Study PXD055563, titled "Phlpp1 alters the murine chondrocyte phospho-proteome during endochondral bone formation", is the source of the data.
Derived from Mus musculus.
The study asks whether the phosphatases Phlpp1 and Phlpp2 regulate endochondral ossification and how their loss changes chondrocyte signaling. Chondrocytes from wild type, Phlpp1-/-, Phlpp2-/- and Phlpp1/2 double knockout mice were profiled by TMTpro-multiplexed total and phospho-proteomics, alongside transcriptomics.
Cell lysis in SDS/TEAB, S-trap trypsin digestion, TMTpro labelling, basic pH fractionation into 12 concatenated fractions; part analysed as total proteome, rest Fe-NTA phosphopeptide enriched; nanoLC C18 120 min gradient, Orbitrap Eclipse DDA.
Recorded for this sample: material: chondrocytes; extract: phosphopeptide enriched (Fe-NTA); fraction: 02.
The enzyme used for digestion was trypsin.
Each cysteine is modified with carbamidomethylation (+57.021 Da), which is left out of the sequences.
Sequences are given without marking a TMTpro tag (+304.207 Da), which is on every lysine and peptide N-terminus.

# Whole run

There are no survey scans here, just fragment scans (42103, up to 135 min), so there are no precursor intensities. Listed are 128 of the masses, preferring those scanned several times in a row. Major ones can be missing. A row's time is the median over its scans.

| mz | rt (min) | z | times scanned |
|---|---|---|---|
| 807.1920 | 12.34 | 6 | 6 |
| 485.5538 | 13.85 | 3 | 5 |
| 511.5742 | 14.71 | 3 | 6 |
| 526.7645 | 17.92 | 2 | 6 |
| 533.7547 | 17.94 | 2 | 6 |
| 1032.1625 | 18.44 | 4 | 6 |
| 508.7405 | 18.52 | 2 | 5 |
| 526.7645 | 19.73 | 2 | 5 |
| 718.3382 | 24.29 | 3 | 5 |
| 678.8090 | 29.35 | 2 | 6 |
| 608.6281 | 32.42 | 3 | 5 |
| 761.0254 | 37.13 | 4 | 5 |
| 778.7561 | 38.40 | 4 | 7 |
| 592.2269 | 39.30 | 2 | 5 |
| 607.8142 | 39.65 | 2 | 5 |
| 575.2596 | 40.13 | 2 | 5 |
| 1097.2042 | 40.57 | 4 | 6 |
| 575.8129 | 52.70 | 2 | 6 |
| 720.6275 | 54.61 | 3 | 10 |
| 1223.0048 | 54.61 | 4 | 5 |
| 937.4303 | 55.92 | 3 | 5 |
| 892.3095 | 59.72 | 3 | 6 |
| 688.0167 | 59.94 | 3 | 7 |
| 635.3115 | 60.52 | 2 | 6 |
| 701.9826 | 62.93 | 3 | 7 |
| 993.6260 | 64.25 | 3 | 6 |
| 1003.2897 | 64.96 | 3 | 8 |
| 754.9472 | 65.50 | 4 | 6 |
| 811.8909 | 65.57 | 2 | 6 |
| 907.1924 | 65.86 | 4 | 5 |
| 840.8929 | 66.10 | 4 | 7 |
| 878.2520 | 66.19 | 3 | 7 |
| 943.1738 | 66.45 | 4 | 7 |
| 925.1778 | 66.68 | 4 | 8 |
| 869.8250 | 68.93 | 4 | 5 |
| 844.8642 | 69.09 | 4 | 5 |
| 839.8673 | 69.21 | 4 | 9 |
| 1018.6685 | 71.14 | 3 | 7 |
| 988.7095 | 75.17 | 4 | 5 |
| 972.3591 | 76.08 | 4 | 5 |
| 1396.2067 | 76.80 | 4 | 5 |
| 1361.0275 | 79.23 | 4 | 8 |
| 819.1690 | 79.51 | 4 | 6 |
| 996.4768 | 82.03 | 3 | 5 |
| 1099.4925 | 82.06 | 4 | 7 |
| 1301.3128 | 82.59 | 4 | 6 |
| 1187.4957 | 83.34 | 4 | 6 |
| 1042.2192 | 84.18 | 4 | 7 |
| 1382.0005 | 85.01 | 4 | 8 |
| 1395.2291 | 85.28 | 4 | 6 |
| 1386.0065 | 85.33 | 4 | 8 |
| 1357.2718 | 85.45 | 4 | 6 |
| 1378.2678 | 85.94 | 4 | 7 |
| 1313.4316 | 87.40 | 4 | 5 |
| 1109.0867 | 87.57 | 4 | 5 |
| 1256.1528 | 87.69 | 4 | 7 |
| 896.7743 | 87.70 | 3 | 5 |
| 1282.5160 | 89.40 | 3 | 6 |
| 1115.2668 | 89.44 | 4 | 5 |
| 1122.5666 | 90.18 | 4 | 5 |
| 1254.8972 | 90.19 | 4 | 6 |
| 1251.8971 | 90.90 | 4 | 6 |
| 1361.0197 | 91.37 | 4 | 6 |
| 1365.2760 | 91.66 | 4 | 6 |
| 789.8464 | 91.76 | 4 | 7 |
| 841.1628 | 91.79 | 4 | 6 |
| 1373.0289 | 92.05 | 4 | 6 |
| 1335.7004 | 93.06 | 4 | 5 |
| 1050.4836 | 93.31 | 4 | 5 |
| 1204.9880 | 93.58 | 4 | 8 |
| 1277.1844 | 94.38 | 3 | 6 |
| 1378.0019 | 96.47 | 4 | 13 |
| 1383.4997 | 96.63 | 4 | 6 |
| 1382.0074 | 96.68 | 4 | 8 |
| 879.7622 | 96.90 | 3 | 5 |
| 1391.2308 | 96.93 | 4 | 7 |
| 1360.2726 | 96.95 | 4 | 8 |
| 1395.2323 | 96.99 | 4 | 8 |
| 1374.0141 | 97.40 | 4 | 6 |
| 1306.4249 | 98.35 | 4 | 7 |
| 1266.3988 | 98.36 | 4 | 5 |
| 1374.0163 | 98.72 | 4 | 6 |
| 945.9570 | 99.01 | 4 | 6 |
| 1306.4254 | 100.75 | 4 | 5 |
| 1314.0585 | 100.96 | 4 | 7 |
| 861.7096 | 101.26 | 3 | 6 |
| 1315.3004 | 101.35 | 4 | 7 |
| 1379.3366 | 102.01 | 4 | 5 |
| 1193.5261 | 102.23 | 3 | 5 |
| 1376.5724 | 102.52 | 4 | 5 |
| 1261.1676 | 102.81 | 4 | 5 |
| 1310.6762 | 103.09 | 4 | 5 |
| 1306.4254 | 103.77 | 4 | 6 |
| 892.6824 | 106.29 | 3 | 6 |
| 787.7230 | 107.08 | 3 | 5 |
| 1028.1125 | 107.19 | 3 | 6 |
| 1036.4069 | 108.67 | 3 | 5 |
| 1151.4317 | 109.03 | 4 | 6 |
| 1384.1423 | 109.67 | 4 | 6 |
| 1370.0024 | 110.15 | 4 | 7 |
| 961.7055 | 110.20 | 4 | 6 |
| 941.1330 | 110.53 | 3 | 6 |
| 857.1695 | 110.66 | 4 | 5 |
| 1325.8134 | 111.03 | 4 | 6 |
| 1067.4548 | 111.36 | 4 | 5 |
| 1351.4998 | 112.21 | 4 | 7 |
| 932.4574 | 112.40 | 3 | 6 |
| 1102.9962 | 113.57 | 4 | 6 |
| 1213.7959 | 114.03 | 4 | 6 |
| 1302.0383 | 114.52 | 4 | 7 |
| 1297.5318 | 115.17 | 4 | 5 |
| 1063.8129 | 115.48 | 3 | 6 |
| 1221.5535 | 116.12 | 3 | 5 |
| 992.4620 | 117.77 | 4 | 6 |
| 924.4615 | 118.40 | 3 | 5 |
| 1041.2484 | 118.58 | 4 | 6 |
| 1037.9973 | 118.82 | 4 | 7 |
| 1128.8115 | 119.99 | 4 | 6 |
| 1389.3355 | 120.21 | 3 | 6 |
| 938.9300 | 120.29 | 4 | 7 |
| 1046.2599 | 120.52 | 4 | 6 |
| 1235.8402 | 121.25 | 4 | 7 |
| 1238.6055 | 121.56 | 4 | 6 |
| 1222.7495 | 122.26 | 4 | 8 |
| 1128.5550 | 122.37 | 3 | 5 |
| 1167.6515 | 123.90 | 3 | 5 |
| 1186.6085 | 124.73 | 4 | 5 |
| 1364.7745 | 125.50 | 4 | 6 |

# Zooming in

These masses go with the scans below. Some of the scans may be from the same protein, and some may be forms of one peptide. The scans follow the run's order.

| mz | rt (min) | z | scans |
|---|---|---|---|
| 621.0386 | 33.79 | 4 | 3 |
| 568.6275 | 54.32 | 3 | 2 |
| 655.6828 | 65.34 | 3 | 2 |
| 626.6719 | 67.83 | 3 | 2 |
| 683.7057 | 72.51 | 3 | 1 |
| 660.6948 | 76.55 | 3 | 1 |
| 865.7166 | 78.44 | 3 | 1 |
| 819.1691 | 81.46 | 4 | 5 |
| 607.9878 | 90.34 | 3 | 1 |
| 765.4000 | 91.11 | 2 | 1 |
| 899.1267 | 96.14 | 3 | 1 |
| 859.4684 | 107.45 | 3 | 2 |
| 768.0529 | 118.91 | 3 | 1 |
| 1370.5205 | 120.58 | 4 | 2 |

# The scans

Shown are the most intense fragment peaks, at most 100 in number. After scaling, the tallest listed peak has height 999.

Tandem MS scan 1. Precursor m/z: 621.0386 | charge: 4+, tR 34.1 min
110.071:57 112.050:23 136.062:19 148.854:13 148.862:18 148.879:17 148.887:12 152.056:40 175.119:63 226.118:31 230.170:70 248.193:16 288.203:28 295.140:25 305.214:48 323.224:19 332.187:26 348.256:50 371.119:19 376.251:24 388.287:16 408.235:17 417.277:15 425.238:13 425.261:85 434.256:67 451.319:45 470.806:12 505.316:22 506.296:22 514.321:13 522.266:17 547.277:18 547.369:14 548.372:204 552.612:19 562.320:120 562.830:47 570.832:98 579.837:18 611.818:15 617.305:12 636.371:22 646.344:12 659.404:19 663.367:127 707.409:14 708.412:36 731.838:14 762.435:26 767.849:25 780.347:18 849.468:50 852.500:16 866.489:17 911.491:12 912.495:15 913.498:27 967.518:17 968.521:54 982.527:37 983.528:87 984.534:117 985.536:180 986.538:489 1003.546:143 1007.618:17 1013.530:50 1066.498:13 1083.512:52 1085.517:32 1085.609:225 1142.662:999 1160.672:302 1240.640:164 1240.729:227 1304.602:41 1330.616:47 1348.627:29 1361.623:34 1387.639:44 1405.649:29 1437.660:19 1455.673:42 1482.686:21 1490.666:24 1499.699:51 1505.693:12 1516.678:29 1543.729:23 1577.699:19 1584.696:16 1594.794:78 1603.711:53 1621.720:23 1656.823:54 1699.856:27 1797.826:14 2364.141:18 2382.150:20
Shortlist:
- REEQTDTS[Phospho]DGESVTHHIR (possible, 50%)
- REEQTDT[Phospho]SDGESVTHHIR (unlikely, 25%)
- REEQT[Phospho]DTSDGESVTHHIR (unlikely, 15%)
The peaks do not settle the modification site.
From: Guanine nucleotide-binding protein-like 1 (Gnl1, P36916)
Matched peaks for the leading candidate: y1 at 175.12; y2 at 288.20; y3 at 425.26; y4 at 562.32; y5 at 663.37; y5^2 at 332.19; y6 at 762.44; y7 at 849.47; y7^2 at 425.24; y3-NH3 at 408.24; y5-NH3 at 646.34; b8-H3PO4^2 at 617.31; b9-H3PO4 at 1348.63; b10-H3PO4 at 1405.65; b11-H3PO4^2 at 767.85; b12-H3PO4 at 1621.72; H immonium at 110.07; intact tag at 305.21

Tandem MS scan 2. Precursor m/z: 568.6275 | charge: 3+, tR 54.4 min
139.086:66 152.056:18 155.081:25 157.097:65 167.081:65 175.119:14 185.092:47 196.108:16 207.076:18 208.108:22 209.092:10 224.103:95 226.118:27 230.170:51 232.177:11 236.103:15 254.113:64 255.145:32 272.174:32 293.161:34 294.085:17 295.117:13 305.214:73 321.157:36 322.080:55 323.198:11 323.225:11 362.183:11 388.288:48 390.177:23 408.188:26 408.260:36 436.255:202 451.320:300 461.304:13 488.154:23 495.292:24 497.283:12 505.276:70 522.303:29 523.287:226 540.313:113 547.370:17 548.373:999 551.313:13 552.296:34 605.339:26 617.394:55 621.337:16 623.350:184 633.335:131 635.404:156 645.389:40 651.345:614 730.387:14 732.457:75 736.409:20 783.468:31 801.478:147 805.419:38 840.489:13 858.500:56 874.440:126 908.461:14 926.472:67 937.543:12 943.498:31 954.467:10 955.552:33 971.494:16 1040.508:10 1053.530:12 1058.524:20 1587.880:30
Shortlist:
- MSQPGS[Phospho]PSPK (confident, 99%)
From: Chromodomain-helicase-DNA-binding protein 4 (Chd4, Q6PDQ2)
Matched peaks: y1 at 451.32; y2 at 548.37; y3 at 635.40; y4 at 732.46; y7 at 1053.53; b1 at 436.26; b2 at 523.29; b3 at 651.35; b5 at 805.42; y3-H2O at 617.39; y5-H3PO4 at 801.48; y6-H3PO4 at 858.50; y7-H3PO4 at 955.55; b2-H2O at 505.28; b3-H2O at 633.34; b4-H2O at 730.39; b6-H3PO4 at 874.44; b7-H3PO4 at 971.49; b8-H3PO4 at 1058.52; a1 at 408.26; a2 at 495.29; a3 at 623.35; int. PG at 155.08; int. PS-CO at 157.10; int. PS-H2O at 167.08; int. PS at 185.09; int. QP at 226.12; int. PGS[Phospho] at 322.08; intact tag at 305.21

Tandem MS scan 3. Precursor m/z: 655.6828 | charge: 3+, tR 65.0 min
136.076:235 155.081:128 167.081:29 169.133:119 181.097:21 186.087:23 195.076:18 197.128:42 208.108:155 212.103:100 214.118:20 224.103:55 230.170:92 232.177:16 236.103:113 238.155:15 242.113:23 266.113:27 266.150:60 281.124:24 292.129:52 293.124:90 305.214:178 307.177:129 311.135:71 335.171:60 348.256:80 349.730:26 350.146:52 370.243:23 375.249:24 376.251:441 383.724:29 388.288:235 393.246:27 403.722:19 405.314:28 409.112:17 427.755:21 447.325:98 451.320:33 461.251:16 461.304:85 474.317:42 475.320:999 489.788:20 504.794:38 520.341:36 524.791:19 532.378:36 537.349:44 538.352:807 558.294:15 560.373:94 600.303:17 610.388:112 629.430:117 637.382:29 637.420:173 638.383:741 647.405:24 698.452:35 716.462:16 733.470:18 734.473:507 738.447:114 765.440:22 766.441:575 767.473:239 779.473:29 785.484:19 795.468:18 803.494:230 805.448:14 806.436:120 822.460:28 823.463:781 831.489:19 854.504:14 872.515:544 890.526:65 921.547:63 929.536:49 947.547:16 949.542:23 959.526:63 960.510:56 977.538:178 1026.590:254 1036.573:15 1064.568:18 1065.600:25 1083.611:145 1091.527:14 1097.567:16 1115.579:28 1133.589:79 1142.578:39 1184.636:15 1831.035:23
Shortlist:
- AVYQGPGSS[Phospho]PVKS (confident, 99%)
From: Catechol O-methyltransferase (Comt, O88587)
Matched peaks: y2 at 538.35; y3 at 637.42; y4 at 734.47; y8 at 1142.58; y9^2 at 600.30; b1 at 376.25; b2 at 475.32; b3 at 638.38; b4 at 766.44; b5 at 823.46; b7 at 977.54; b8 at 1064.57; y2-H2O at 520.34; y4-H2O at 716.46; y5-H3PO4 at 803.49; y6-H3PO4 at 890.53; y7-H3PO4 at 947.55; b5-H2O at 805.45; b5-NH3 at 806.44; b7-H2O at 959.53; b7-NH3 at 960.51; b9-H3PO4 at 1133.59; a1 at 348.26; a2 at 447.33; a3 at 610.39; a4 at 738.45; a5 at 795.47; a7 at 949.54; a8 at 1036.57; int. GP at 155.08; int. PV-CO at 169.13; int. QG at 186.09; int. PV at 197.13; int. GPG at 212.10; int. PGS-H2O at 224.10; int. PGS at 242.11; int. YQ at 292.13; int. PGSS[Phospho] at 409.11; int. VK at 532.38; int. PVK at 629.43; Y immonium at 136.08; intact tag at 305.21

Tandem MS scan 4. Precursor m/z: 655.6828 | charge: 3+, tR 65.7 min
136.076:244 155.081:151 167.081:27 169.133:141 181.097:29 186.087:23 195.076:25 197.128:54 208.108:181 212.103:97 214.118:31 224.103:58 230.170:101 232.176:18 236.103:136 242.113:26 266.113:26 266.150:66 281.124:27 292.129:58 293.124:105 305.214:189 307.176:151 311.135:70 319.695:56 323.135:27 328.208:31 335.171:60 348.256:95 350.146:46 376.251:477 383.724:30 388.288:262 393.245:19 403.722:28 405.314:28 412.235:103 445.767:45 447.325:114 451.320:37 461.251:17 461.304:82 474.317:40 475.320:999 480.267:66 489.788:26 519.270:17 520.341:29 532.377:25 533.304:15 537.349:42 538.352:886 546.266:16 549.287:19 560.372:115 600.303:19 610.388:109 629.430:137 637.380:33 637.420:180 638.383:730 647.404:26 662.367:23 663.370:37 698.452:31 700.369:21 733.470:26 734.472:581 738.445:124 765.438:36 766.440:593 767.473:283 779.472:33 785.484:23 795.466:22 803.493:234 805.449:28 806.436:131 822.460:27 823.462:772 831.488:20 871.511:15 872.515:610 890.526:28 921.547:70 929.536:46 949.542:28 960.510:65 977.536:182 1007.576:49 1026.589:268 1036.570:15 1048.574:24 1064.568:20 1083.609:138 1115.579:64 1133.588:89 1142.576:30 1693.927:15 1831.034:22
The same precursor as scan 3. Shared peaks include scan 3's b5, b7, b8, y2, y3, y4, y8 and y9^2.
Shortlist:
- AVYQGPGSS[Phospho]PVKS (confident, 99%)
From: Catechol O-methyltransferase (Comt, O88587)
Matched peaks: y2 at 538.35; y3 at 637.42; y4 at 734.47; y8 at 1142.58; y9^2 at 600.30; b1 at 376.25; b2 at 475.32; b3 at 638.38; b4 at 766.44; b5 at 823.46; b7 at 977.54; b8 at 1064.57; y2-H2O at 520.34; y5-H3PO4 at 803.49; y6-H3PO4 at 890.53; y6-H3PO4^2 at 445.77; b5-H2O at 805.45; b5-NH3 at 806.44; b7-NH3 at 960.51; b9-H3PO4 at 1133.59; a1 at 348.26; a2 at 447.33; a3 at 610.39; a4 at 738.45; a5 at 795.47; a7 at 949.54; a8 at 1036.57; int. GP at 155.08; int. PV-CO at 169.13; int. QG at 186.09; int. PV at 197.13; int. GPG at 212.10; int. PGS-H2O at 224.10; int. PGS at 242.11; int. YQ at 292.13; int. VK at 532.38; int. PVK at 629.43; Y immonium at 136.08; intact tag at 305.21

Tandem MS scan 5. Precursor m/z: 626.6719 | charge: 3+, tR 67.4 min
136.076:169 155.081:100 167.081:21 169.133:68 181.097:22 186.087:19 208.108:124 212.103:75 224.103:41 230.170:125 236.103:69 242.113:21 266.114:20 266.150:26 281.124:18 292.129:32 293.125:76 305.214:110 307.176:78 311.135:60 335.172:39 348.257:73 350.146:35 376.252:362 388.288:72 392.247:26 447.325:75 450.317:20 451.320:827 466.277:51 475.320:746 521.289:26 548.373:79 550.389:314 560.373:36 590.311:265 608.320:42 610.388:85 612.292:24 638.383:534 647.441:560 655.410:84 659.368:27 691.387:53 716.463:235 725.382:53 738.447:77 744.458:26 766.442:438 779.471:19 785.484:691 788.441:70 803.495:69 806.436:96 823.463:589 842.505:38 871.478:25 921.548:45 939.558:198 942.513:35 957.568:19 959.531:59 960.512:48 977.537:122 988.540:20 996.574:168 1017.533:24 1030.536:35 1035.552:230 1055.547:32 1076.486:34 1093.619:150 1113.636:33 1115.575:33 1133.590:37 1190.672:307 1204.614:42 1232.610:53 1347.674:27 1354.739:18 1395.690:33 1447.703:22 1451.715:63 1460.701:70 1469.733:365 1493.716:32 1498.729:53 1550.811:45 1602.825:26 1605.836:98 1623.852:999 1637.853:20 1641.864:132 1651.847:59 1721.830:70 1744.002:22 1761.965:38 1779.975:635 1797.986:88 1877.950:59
Compared with scan 3, the neutral mass is about 87.03 Da lighter. Shared peaks include that scan's b1, b2, b3, b4, b5 and b7. Shifted by that mass: that scan's y2 to 451.32 (y1 here), y3 to 550.39 (y2 here), y4 to 647.44 (y3 here), y8 to 1055.55 (y7 here).
Shortlist:
- AVYQGPGSS[Phospho]PVK (probable, 95%)
From: Catechol O-methyltransferase (Comt, O88587)
Matched peaks: y1 at 451.32; y2 at 550.39; y3 at 647.44; y7 at 1055.55; b1 at 376.25; b2 at 475.32; b3 at 638.38; b4 at 766.44; b5 at 823.46; b7 at 977.54; y4-H3PO4 at 716.46; y5-H3PO4 at 803.50; y7-H3PO4 at 957.57; b5-NH3 at 806.44; b7-H2O at 959.53; b7-NH3 at 960.51; b9-H3PO4 at 1133.59; a1 at 348.26; a2 at 447.33; a3 at 610.39; a4 at 738.45; int. GP at 155.08; int. QG at 186.09; int. GPG at 212.10; int. PGS-H2O at 224.10; int. PGS at 242.11; int. YQ at 292.13; Y immonium at 136.08; intact tag at 305.21

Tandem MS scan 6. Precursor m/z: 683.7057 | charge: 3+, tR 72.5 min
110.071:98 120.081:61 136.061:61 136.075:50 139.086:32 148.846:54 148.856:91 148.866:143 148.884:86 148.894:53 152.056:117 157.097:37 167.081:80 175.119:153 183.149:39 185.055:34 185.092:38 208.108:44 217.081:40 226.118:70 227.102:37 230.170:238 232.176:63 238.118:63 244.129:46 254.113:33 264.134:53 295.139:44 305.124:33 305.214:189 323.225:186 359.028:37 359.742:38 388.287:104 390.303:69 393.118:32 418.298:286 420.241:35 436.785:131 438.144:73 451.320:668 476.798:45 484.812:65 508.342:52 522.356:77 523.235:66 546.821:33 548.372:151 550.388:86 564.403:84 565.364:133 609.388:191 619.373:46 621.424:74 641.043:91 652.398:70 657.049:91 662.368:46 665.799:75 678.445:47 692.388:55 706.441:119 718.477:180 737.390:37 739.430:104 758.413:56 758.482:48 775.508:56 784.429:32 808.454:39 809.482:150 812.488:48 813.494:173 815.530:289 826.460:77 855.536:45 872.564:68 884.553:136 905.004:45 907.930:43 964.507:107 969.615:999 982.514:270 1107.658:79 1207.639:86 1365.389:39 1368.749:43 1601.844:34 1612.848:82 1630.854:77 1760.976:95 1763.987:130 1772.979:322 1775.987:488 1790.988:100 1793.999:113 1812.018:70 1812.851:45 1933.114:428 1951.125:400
Shortlist:
- LFSSSSS[Phospho]PPPAKR (probable, 85%)
- LFSSSS[Phospho]SPPPAKR (unlikely, 10%)
The peaks do not settle the modification site.
From: C-Jun-amino-terminal kinase-interacting protein 3 (Mapk8ip3, Q9ESN9)
Matched peaks for the leading candidate: y1 at 175.12; y4 at 775.51; y5 at 872.56; y5^2 at 436.79; y6 at 969.62; b1 at 418.30; b2 at 565.36; b3 at 652.40; b4 at 739.43; b5 at 826.46; y4-NH3 at 758.48; y5-NH3 at 855.54; y6-NH3^2 at 476.80; b5-H2O at 808.45; b7-H3PO4 at 982.51; a1 at 390.30; F immonium at 120.08; intact tag at 305.21

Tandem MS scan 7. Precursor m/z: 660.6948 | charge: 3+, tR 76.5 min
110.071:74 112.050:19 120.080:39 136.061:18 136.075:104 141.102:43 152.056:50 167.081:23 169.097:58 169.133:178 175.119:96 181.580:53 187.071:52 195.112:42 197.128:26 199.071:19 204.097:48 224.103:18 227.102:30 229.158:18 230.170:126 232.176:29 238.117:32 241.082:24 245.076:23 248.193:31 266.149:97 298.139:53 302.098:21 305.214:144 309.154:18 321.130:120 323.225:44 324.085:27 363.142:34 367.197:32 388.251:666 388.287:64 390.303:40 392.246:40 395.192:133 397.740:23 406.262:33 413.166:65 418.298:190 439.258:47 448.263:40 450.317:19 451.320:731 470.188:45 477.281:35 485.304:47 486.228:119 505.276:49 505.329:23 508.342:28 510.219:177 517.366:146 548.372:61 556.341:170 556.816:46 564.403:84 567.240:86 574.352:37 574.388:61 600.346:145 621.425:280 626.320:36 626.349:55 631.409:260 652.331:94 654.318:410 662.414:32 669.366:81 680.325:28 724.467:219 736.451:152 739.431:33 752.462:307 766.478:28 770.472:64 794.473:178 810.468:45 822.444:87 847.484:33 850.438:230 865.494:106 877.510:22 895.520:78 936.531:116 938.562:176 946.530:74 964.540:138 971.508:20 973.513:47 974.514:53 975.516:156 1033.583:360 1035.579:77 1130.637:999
Shortlist:
- T[Phospho]PAPVPPAEDGIK (confident, 99%)
From: Chromodomain-helicase-DNA-binding protein 4 (Chd4, Q6PDQ2)
Matched peaks: y1 at 451.32; y2 at 564.40; y3 at 621.43; y4 at 736.45; y5 at 865.49; y6 at 936.53; y7 at 1033.58; y8 at 1130.64; b1 at 486.23; b3 at 654.32; b5 at 850.44; y5-H2O at 847.48; y8-H2O^2 at 556.82; b2-H3PO4 at 485.30; b3-H3PO4 at 556.34; b5-H3PO4 at 752.46; a3 at 626.32; a5 at 822.44; int. PA-CO at 141.10; int. PA at 169.10; int. PV-CO at 169.13; int. PP at 195.11; int. PV at 197.13; int. ED at 245.08; int. PAP at 266.15; int. PAE at 298.14; int. EDG at 302.10; int. PPAE at 395.19; int. PAED at 413.17; int. PAEDG at 470.19; int. PPAED at 510.22; int. PPAEDG at 567.24; intact tag at 305.21

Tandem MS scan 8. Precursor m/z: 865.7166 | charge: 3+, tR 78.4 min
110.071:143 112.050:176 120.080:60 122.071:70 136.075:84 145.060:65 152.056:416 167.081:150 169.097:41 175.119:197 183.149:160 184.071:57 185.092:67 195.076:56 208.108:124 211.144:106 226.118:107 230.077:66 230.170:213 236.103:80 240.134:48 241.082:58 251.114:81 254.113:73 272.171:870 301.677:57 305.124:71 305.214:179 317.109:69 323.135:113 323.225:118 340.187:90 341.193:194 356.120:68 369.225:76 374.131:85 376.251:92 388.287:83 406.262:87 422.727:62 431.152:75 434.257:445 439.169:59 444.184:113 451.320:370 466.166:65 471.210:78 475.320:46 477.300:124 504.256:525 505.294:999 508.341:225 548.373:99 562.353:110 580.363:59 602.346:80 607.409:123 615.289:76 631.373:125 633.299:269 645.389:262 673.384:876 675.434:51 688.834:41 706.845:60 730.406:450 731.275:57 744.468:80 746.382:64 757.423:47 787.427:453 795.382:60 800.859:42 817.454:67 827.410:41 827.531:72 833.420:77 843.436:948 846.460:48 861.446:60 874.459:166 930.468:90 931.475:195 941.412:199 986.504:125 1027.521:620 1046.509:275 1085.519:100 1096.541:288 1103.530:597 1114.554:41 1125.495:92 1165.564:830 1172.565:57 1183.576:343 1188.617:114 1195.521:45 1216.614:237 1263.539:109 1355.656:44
Shortlist:
- EAPAGGSGDGLS[Phospho]SPSPLEYS[Phospho]PR (possible, 55%)
- EAPAGGSGDGLSS[Phospho]PSPLEYS[Phospho]PR (possible, 45%)
The peaks do not settle the modification site.
From: Rootletin (Crocc, Q8CJ40)
Matched peaks for the leading candidate: y1 at 175.12; y2 at 272.17; y3 at 439.17; y5 at 731.28; y7 at 941.41; y7^2 at 471.21; y9 at 1125.50; b1 at 434.26; b2 at 505.29; b3 at 602.35; b4 at 673.38; b5 at 730.41; b6 at 787.43; b7 at 874.46; b8 at 931.48; b9 at 1046.51; b10 at 1103.53; b11 at 1216.61; y3-H3PO4 at 341.19; y4-H3PO4 at 504.26; y5-H3PO4 at 633.30; y6-H3PO4 at 746.38; y7-H3PO4 at 843.44; y8-H3PO4 at 930.47; y9-H3PO4 at 1027.52; y10-H3PO4 at 1114.55; b10-H2O at 1085.52; a1 at 406.26; a2 at 477.30; a4 at 645.39; a7 at 846.46; a11 at 1188.62; int. GS at 145.06; int. SP-H2O at 167.08; int. AP at 169.10; int. PL-CO at 183.15; int. SP at 185.09; int. PL at 211.14; int. PAG at 226.12; int. GDG at 230.08; int. APA at 240.13; int. GSGD at 317.11; int. PLE at 340.19; Y immonium at 136.08; intact tag at 305.21

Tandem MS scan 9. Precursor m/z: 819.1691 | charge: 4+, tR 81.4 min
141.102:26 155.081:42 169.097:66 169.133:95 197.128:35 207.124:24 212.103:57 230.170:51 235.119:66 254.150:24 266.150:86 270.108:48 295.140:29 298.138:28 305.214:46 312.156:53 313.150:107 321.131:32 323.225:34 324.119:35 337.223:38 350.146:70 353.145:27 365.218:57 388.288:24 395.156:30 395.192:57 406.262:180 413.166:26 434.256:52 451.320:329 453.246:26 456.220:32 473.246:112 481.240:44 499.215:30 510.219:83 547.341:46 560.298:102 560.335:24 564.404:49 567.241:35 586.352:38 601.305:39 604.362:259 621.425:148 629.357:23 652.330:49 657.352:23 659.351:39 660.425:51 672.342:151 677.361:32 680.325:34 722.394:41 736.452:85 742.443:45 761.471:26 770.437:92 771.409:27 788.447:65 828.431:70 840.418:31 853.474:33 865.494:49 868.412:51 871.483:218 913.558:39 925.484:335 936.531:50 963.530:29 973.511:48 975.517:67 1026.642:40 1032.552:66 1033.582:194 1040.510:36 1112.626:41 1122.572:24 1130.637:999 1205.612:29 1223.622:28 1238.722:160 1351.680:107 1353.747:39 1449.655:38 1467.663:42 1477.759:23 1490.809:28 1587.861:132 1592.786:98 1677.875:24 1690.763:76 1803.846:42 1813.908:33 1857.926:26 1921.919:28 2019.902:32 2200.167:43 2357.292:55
Against scan 7, this peptide measures about 1293.58 Da heavier. The peaks in common include scan 7's y1, y2, y3, y4, y5, y6, y7 and y8.
Shortlist:
- TPTPST[Phospho]PGDTQPNTPAPVPPAEDGIK (likely, 75%)
- TPTPS[Phospho]TPGDTQPNTPAPVPPAEDGIK (unlikely, 15%)
- TPTPSTPGDT[Phospho]QPNTPAPVPPAEDGIK (unlikely, 5%)
The peaks do not settle the modification site.
From: Chromodomain-helicase-DNA-binding protein 4 (Chd4, Q6PDQ2)
Matched peaks for the leading candidate: y1 at 451.32; y2 at 564.40; y3 at 621.43; y4 at 736.45; y5 at 865.49; y6 at 936.53; y7 at 1033.58; y8 at 1130.64; b1 at 406.26; b3 at 604.36; b5 at 788.45; b11 at 1467.66; y8-H2O at 1112.63; b3-H2O at 586.35; b5-H2O at 770.44; b6-H3PO4 at 871.48; b11-H2O at 1449.66; int. PAP at 266.15; int. PGD at 270.11; int. PNT-H2O at 295.14; int. PAE at 298.14; int. PNT at 313.15; int. PAPV at 365.22; int. PPAE at 395.19; int. PAED at 413.17; int. PNTPA at 481.24; int. PGDTQ at 499.22; int. PPAED at 510.22; int. PPAEDG at 567.24; intact tag at 305.21

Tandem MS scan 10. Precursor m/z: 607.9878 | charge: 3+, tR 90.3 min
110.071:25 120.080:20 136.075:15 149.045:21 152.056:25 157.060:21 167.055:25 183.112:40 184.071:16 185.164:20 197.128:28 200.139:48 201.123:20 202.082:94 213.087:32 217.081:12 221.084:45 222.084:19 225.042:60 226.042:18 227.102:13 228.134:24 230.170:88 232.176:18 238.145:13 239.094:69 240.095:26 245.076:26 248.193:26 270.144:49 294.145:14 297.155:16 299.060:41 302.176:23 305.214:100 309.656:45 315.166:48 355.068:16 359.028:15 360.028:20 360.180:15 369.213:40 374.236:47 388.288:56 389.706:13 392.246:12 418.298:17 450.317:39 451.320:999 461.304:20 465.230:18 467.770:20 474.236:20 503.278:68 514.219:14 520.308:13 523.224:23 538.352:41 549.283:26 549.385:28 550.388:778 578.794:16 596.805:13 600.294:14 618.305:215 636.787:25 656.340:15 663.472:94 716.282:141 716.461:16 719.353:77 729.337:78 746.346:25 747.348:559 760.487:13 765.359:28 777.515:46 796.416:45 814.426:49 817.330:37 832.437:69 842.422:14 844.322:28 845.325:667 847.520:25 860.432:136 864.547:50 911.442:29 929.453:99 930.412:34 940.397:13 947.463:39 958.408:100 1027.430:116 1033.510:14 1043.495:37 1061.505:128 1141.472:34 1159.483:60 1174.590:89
Shortlist:
- S[Phospho]EDEISNLVK (confident, 99%)
From: Acetyl-CoA carboxylase 1 (Acaca, Q5SWU9)
Matched peaks: y1 at 451.32; y2 at 550.39; y3 at 663.47; y4 at 777.52; y5 at 864.55; b3 at 716.28; b4 at 845.33; b5 at 958.41; b7 at 1159.48; y4-NH3 at 760.49; y5-NH3 at 847.52; b2-H3PO4 at 503.28; b3-H3PO4 at 618.31; b4-H3PO4 at 747.35; b5-H3PO4 at 860.43; b5-H2O at 940.40; b6-H3PO4 at 947.46; b6-H2O at 1027.43; b7-H3PO4 at 1061.51; b7-H2O at 1141.47; b8-H3PO4 at 1174.59; a4 at 817.33; a5 at 930.41; int. IS-H2O at 183.11; int. SN-H2O at 184.07; int. NL-CO at 200.14; int. IS at 201.12; int. SN at 202.08; int. ED-CO at 217.08; int. NL at 228.13; int. ED at 245.08; int. ISN-H2O at 297.16; int. ISN at 315.17; intact tag at 305.21

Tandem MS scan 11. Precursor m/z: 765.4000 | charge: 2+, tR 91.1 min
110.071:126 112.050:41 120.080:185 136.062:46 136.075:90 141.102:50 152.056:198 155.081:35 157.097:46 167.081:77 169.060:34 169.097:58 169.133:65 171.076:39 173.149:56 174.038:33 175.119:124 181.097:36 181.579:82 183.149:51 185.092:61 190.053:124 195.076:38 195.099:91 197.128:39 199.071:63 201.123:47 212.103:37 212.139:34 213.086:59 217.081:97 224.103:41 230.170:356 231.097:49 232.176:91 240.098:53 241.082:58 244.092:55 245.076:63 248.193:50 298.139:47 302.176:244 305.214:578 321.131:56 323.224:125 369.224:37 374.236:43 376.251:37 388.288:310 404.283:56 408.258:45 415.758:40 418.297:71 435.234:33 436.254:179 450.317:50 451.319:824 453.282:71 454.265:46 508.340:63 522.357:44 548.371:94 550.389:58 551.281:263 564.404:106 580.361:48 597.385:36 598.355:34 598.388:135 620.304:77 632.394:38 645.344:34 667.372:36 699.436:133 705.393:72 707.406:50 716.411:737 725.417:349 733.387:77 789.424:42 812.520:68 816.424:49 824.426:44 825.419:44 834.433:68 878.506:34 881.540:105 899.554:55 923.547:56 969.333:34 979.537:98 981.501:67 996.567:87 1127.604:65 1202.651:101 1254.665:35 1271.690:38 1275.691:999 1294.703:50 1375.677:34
Shortlist:
- MDT[Phospho]AYLK (unlikely, 25%)
From: DPY30 domain containing 2 (Dydc2, Q9D3X8), if the peptide is right
Matched peaks: y1 at 451.32; y2 at 564.40; b1 at 436.25; b2 at 551.28; y5-H3PO4 at 881.54; y6-H3PO4 at 996.57; b6-H3PO4 at 981.50; a1 at 408.26; precursor-H3PO4^2 at 716.41; Y immonium at 136.08; intact tag at 305.21

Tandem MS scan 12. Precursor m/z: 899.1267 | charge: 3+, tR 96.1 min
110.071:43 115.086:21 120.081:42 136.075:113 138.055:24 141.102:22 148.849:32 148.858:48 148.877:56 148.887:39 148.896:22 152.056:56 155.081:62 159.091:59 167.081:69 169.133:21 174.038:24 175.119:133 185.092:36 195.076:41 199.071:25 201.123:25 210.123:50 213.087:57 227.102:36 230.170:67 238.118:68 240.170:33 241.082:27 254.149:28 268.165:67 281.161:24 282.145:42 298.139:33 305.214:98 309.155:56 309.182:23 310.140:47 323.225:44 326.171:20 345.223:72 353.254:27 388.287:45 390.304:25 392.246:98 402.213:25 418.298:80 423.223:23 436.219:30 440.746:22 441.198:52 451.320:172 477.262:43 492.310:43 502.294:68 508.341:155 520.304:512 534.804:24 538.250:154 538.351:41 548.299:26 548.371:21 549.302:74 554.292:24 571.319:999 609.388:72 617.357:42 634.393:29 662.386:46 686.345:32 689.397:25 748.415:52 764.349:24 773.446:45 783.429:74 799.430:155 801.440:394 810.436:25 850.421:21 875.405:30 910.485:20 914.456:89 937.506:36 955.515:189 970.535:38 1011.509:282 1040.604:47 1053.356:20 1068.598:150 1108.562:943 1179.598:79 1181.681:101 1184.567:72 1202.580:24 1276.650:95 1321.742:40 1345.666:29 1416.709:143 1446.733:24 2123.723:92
Shortlist:
- SQPPSPGLIAS[Phospho]PAPPDLDPEAVR (confident, 99%)
From: Rootletin (Crocc, Q8CJ40)
Matched peaks: y1 at 175.12; y3 at 345.22; y5 at 571.32; y6 at 686.35; y7 at 799.43; y8 at 914.46; y9 at 1011.51; y10 at 1108.56; y11 at 1179.60; y12 at 1276.65; b1 at 392.25; b2 at 520.30; b3 at 617.36; b5 at 801.44; b7 at 955.52; b8 at 1068.60; b9 at 1181.68; y5-NH3 at 554.29; y13-H3PO4 at 1345.67; y14-H3PO4 at 1416.71; b2-H2O at 502.29; b5-H2O at 783.43; b7-H2O at 937.51; b11-H3PO4 at 1321.74; a2 at 492.31; a5 at 773.45; a8 at 1040.60; int. PG at 155.08; int. PS-H2O at 167.08; int. PS at 185.09; int. PD at 213.09; int. PE at 227.10; int. PGL at 268.17; int. PPS at 282.15; int. PEA at 298.14; int. PPD at 310.14; int. PDL at 326.17; int. PPDL at 423.22; int. PPSPG at 436.22; int. PDLD at 441.20; int. PPDLD at 538.25; int. PPSPGL at 549.30; intact tag at 305.21

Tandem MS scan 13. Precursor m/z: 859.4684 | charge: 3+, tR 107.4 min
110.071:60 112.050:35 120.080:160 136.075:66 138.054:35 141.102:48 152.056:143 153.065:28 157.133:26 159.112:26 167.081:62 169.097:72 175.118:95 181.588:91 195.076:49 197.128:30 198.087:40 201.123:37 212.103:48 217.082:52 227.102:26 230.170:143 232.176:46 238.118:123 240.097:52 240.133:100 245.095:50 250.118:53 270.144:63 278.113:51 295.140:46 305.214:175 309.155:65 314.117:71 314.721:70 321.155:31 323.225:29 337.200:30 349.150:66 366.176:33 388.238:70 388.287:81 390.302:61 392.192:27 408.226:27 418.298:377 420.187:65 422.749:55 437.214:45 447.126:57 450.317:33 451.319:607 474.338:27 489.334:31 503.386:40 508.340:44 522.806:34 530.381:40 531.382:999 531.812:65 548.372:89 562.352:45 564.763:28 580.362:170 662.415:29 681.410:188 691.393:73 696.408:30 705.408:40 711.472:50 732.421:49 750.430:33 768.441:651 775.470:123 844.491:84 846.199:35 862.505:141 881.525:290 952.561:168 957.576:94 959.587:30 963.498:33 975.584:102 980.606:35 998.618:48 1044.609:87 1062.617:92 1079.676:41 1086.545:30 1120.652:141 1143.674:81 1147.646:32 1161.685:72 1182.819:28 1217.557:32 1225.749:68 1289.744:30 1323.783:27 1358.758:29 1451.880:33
Shortlist:
- LLPM[Oxidation]SLSVQS[Phospho]PAALSTEK (confident, 99%)
From: Protein HIRA (Hira, Q61666)
Matched peaks: y1 at 451.32; y2 at 580.36; y3 at 681.41; y4 at 768.44; y5 at 881.53; y6 at 952.56; y8 at 1120.65; b1 at 418.30; b2 at 531.38; b4 at 775.47; b5 at 862.51; b6 at 975.58; b7 at 1062.62; b8 at 1161.69; b9 at 1289.74; y2-H2O at 562.35; y4-H2O at 750.43; b4-CH4SO at 711.47; b5-H2O at 844.49; b6-H2O at 957.58; b7-CH4SO at 998.62; b7-H2O at 1044.61; b8-H2O at 1143.67; b9-CH4SO at 1225.75; b10-H3PO4 at 1358.76; a1 at 390.30; a2 at 503.39; int. PA-CO at 141.10; int. PA at 169.10; int. SL at 201.12; int. PAA at 240.13; int. PM[Oxidation] at 245.10; intact tag at 305.21

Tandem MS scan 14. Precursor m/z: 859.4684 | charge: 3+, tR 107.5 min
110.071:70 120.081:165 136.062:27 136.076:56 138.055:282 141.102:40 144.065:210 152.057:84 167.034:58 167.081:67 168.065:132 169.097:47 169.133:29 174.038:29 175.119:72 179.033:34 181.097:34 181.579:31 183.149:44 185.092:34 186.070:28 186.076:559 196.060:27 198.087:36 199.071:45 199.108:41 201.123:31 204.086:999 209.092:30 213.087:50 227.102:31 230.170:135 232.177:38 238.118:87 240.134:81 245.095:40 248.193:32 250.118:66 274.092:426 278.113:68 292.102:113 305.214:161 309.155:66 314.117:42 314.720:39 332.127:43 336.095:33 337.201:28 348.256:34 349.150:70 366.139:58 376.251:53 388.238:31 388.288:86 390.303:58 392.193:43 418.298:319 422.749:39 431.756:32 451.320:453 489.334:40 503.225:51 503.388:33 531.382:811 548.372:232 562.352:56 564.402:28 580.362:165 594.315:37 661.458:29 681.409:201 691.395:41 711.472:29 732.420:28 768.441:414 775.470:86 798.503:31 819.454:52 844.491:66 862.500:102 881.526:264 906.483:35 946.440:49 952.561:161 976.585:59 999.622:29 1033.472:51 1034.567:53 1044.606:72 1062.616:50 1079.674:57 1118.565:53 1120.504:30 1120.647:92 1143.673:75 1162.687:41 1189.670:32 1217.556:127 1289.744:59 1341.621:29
Same precursor as scan 13 and at about the same time. Shared peaks include that scan's b9, y1, y2, y3, y4, y5, y6 and y8.
Shortlist:
- LLPM[Oxidation]SLSVQS[Phospho]PAALSTEK (confident, 99%)
From: Protein HIRA (Hira, Q61666)
Matched peaks: y1 at 451.32; y2 at 580.36; y3 at 681.41; y4 at 768.44; y5 at 881.53; y6 at 952.56; y8 at 1120.65; b1 at 418.30; b2 at 531.38; b4 at 775.47; b5 at 862.50; b7 at 1062.62; b9 at 1289.74; y2-H2O at 562.35; y9-H3PO4 at 1189.67; b4-CH4SO at 711.47; b5-CH4SO at 798.50; b5-H2O at 844.49; b7-H2O at 1044.61; b8-H2O at 1143.67; a1 at 390.30; a2 at 503.39; int. PAA at 240.13; int. PM[Oxidation]S-H2O at 314.12; int. PM[Oxidation]S at 332.13; int. S[Phospho]PA at 336.10; intact tag at 305.21

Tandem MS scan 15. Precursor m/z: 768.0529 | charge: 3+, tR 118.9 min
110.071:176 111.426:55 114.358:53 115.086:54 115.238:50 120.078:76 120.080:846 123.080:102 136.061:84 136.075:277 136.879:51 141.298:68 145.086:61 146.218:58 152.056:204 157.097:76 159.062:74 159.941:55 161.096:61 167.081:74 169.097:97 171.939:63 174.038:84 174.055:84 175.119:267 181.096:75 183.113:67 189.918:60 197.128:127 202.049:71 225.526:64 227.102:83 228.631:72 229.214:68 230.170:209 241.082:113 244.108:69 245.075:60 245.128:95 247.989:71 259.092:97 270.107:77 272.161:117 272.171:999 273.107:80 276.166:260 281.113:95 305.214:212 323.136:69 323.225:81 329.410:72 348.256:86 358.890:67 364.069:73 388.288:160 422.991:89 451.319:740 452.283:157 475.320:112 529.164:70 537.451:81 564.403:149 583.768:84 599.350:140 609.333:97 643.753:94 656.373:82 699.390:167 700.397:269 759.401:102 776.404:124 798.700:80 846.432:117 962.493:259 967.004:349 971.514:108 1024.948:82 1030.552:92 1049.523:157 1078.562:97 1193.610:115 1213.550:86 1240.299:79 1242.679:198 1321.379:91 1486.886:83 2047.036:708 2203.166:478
Shortlist:
- FFTFDSLTELTSRT[Phospho]PR (probable, 90%)
- FFTFDSLTELTS[Phospho]RTPR (unlikely, 5%)
The peaks do not settle the modification site.
From: Torsin-4A (Tor4a, Q8BH02)
Matched peaks for the leading candidate: y1 at 175.12; y2 at 272.17; b1 at 452.28; b2 at 599.35; b3 at 700.40; b5 at 962.49; b6 at 1049.52; y6-H3PO4 at 699.39; y11-H3PO4 at 1242.68; b14-H3PO4^2 at 967.00; F immonium at 120.08; intact tag at 305.21

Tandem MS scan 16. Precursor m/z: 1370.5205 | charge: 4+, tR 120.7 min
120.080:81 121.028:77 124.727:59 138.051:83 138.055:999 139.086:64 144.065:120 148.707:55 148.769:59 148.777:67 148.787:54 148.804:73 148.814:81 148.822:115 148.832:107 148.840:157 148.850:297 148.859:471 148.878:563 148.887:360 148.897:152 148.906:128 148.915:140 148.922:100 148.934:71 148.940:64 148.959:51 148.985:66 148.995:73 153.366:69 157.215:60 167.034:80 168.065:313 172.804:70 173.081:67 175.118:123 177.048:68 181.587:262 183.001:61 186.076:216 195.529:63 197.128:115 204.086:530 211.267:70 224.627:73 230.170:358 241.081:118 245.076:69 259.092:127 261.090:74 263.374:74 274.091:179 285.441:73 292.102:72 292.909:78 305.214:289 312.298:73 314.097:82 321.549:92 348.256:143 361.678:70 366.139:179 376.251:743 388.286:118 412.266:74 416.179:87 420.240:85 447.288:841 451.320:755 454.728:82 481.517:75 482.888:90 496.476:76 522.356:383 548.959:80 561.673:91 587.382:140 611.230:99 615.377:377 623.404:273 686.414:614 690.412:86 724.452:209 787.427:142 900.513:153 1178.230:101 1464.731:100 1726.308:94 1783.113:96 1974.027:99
Shortlist: none found

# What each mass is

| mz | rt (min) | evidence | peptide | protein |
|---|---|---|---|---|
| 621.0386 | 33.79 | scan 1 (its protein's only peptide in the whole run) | REEQTDTS[Phospho]DGESVTHHIR (site uncertain) | Gnl1 (rests on one peptide) |
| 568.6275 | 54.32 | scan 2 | MSQPGS[Phospho]PSPK | Chd4 |
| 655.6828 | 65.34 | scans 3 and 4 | AVYQGPGSS[Phospho]PVKS | Comt |
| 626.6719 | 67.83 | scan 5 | AVYQGPGSS[Phospho]PVK | Comt |
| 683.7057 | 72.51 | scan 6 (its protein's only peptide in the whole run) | LFSSSSS[Phospho]PPPAKR (site uncertain) | Mapk8ip3 (rests on one peptide) |
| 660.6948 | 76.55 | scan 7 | T[Phospho]PAPVPPAEDGIK | Chd4 |
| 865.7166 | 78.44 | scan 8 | EAPAGGSGDGLS[Phospho]SPSPLEYS[Phospho]PR (site uncertain) | Crocc |
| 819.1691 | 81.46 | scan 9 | TPTPST[Phospho]PGDTQPNTPAPVPPAEDGIK (site uncertain) | Chd4 |
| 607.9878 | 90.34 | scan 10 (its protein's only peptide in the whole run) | S[Phospho]EDEISNLVK | Acaca (rests on one peptide) |
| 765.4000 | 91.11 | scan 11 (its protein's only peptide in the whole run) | MDT[Phospho]AYLK (only a guess) | Dydc2, if the peptide is right (rests on one peptide) |
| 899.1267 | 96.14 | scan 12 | SQPPSPGLIAS[Phospho]PAPPDLDPEAVR | Crocc |
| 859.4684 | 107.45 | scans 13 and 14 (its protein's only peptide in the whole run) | LLPM[Oxidation]SLSVQS[Phospho]PAALSTEK | Hira (rests on one peptide) |
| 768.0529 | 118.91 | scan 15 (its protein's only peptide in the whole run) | FFTFDSLTELTSRT[Phospho]PR (site uncertain) | Tor4a (rests on one peptide) |
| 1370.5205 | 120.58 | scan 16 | not assigned | - |

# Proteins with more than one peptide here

- Scans 2, 7 and 9: 3 peptides of Chromodomain-helicase-DNA-binding protein 4 (Chd4, Q6PDQ2). These scans cover residues 1523-1558 of its 1915 residues.
- Scans 3, 4 and 5: 2 peptides of Catechol O-methyltransferase (Comt, O88587). These scans cover residues 253-265 of its 265 residues.
- Scans 8 and 12: 2 peptides of Rootletin (Crocc, Q8CJ40). These scans cover residues 1457-1501 of its 2009 residues.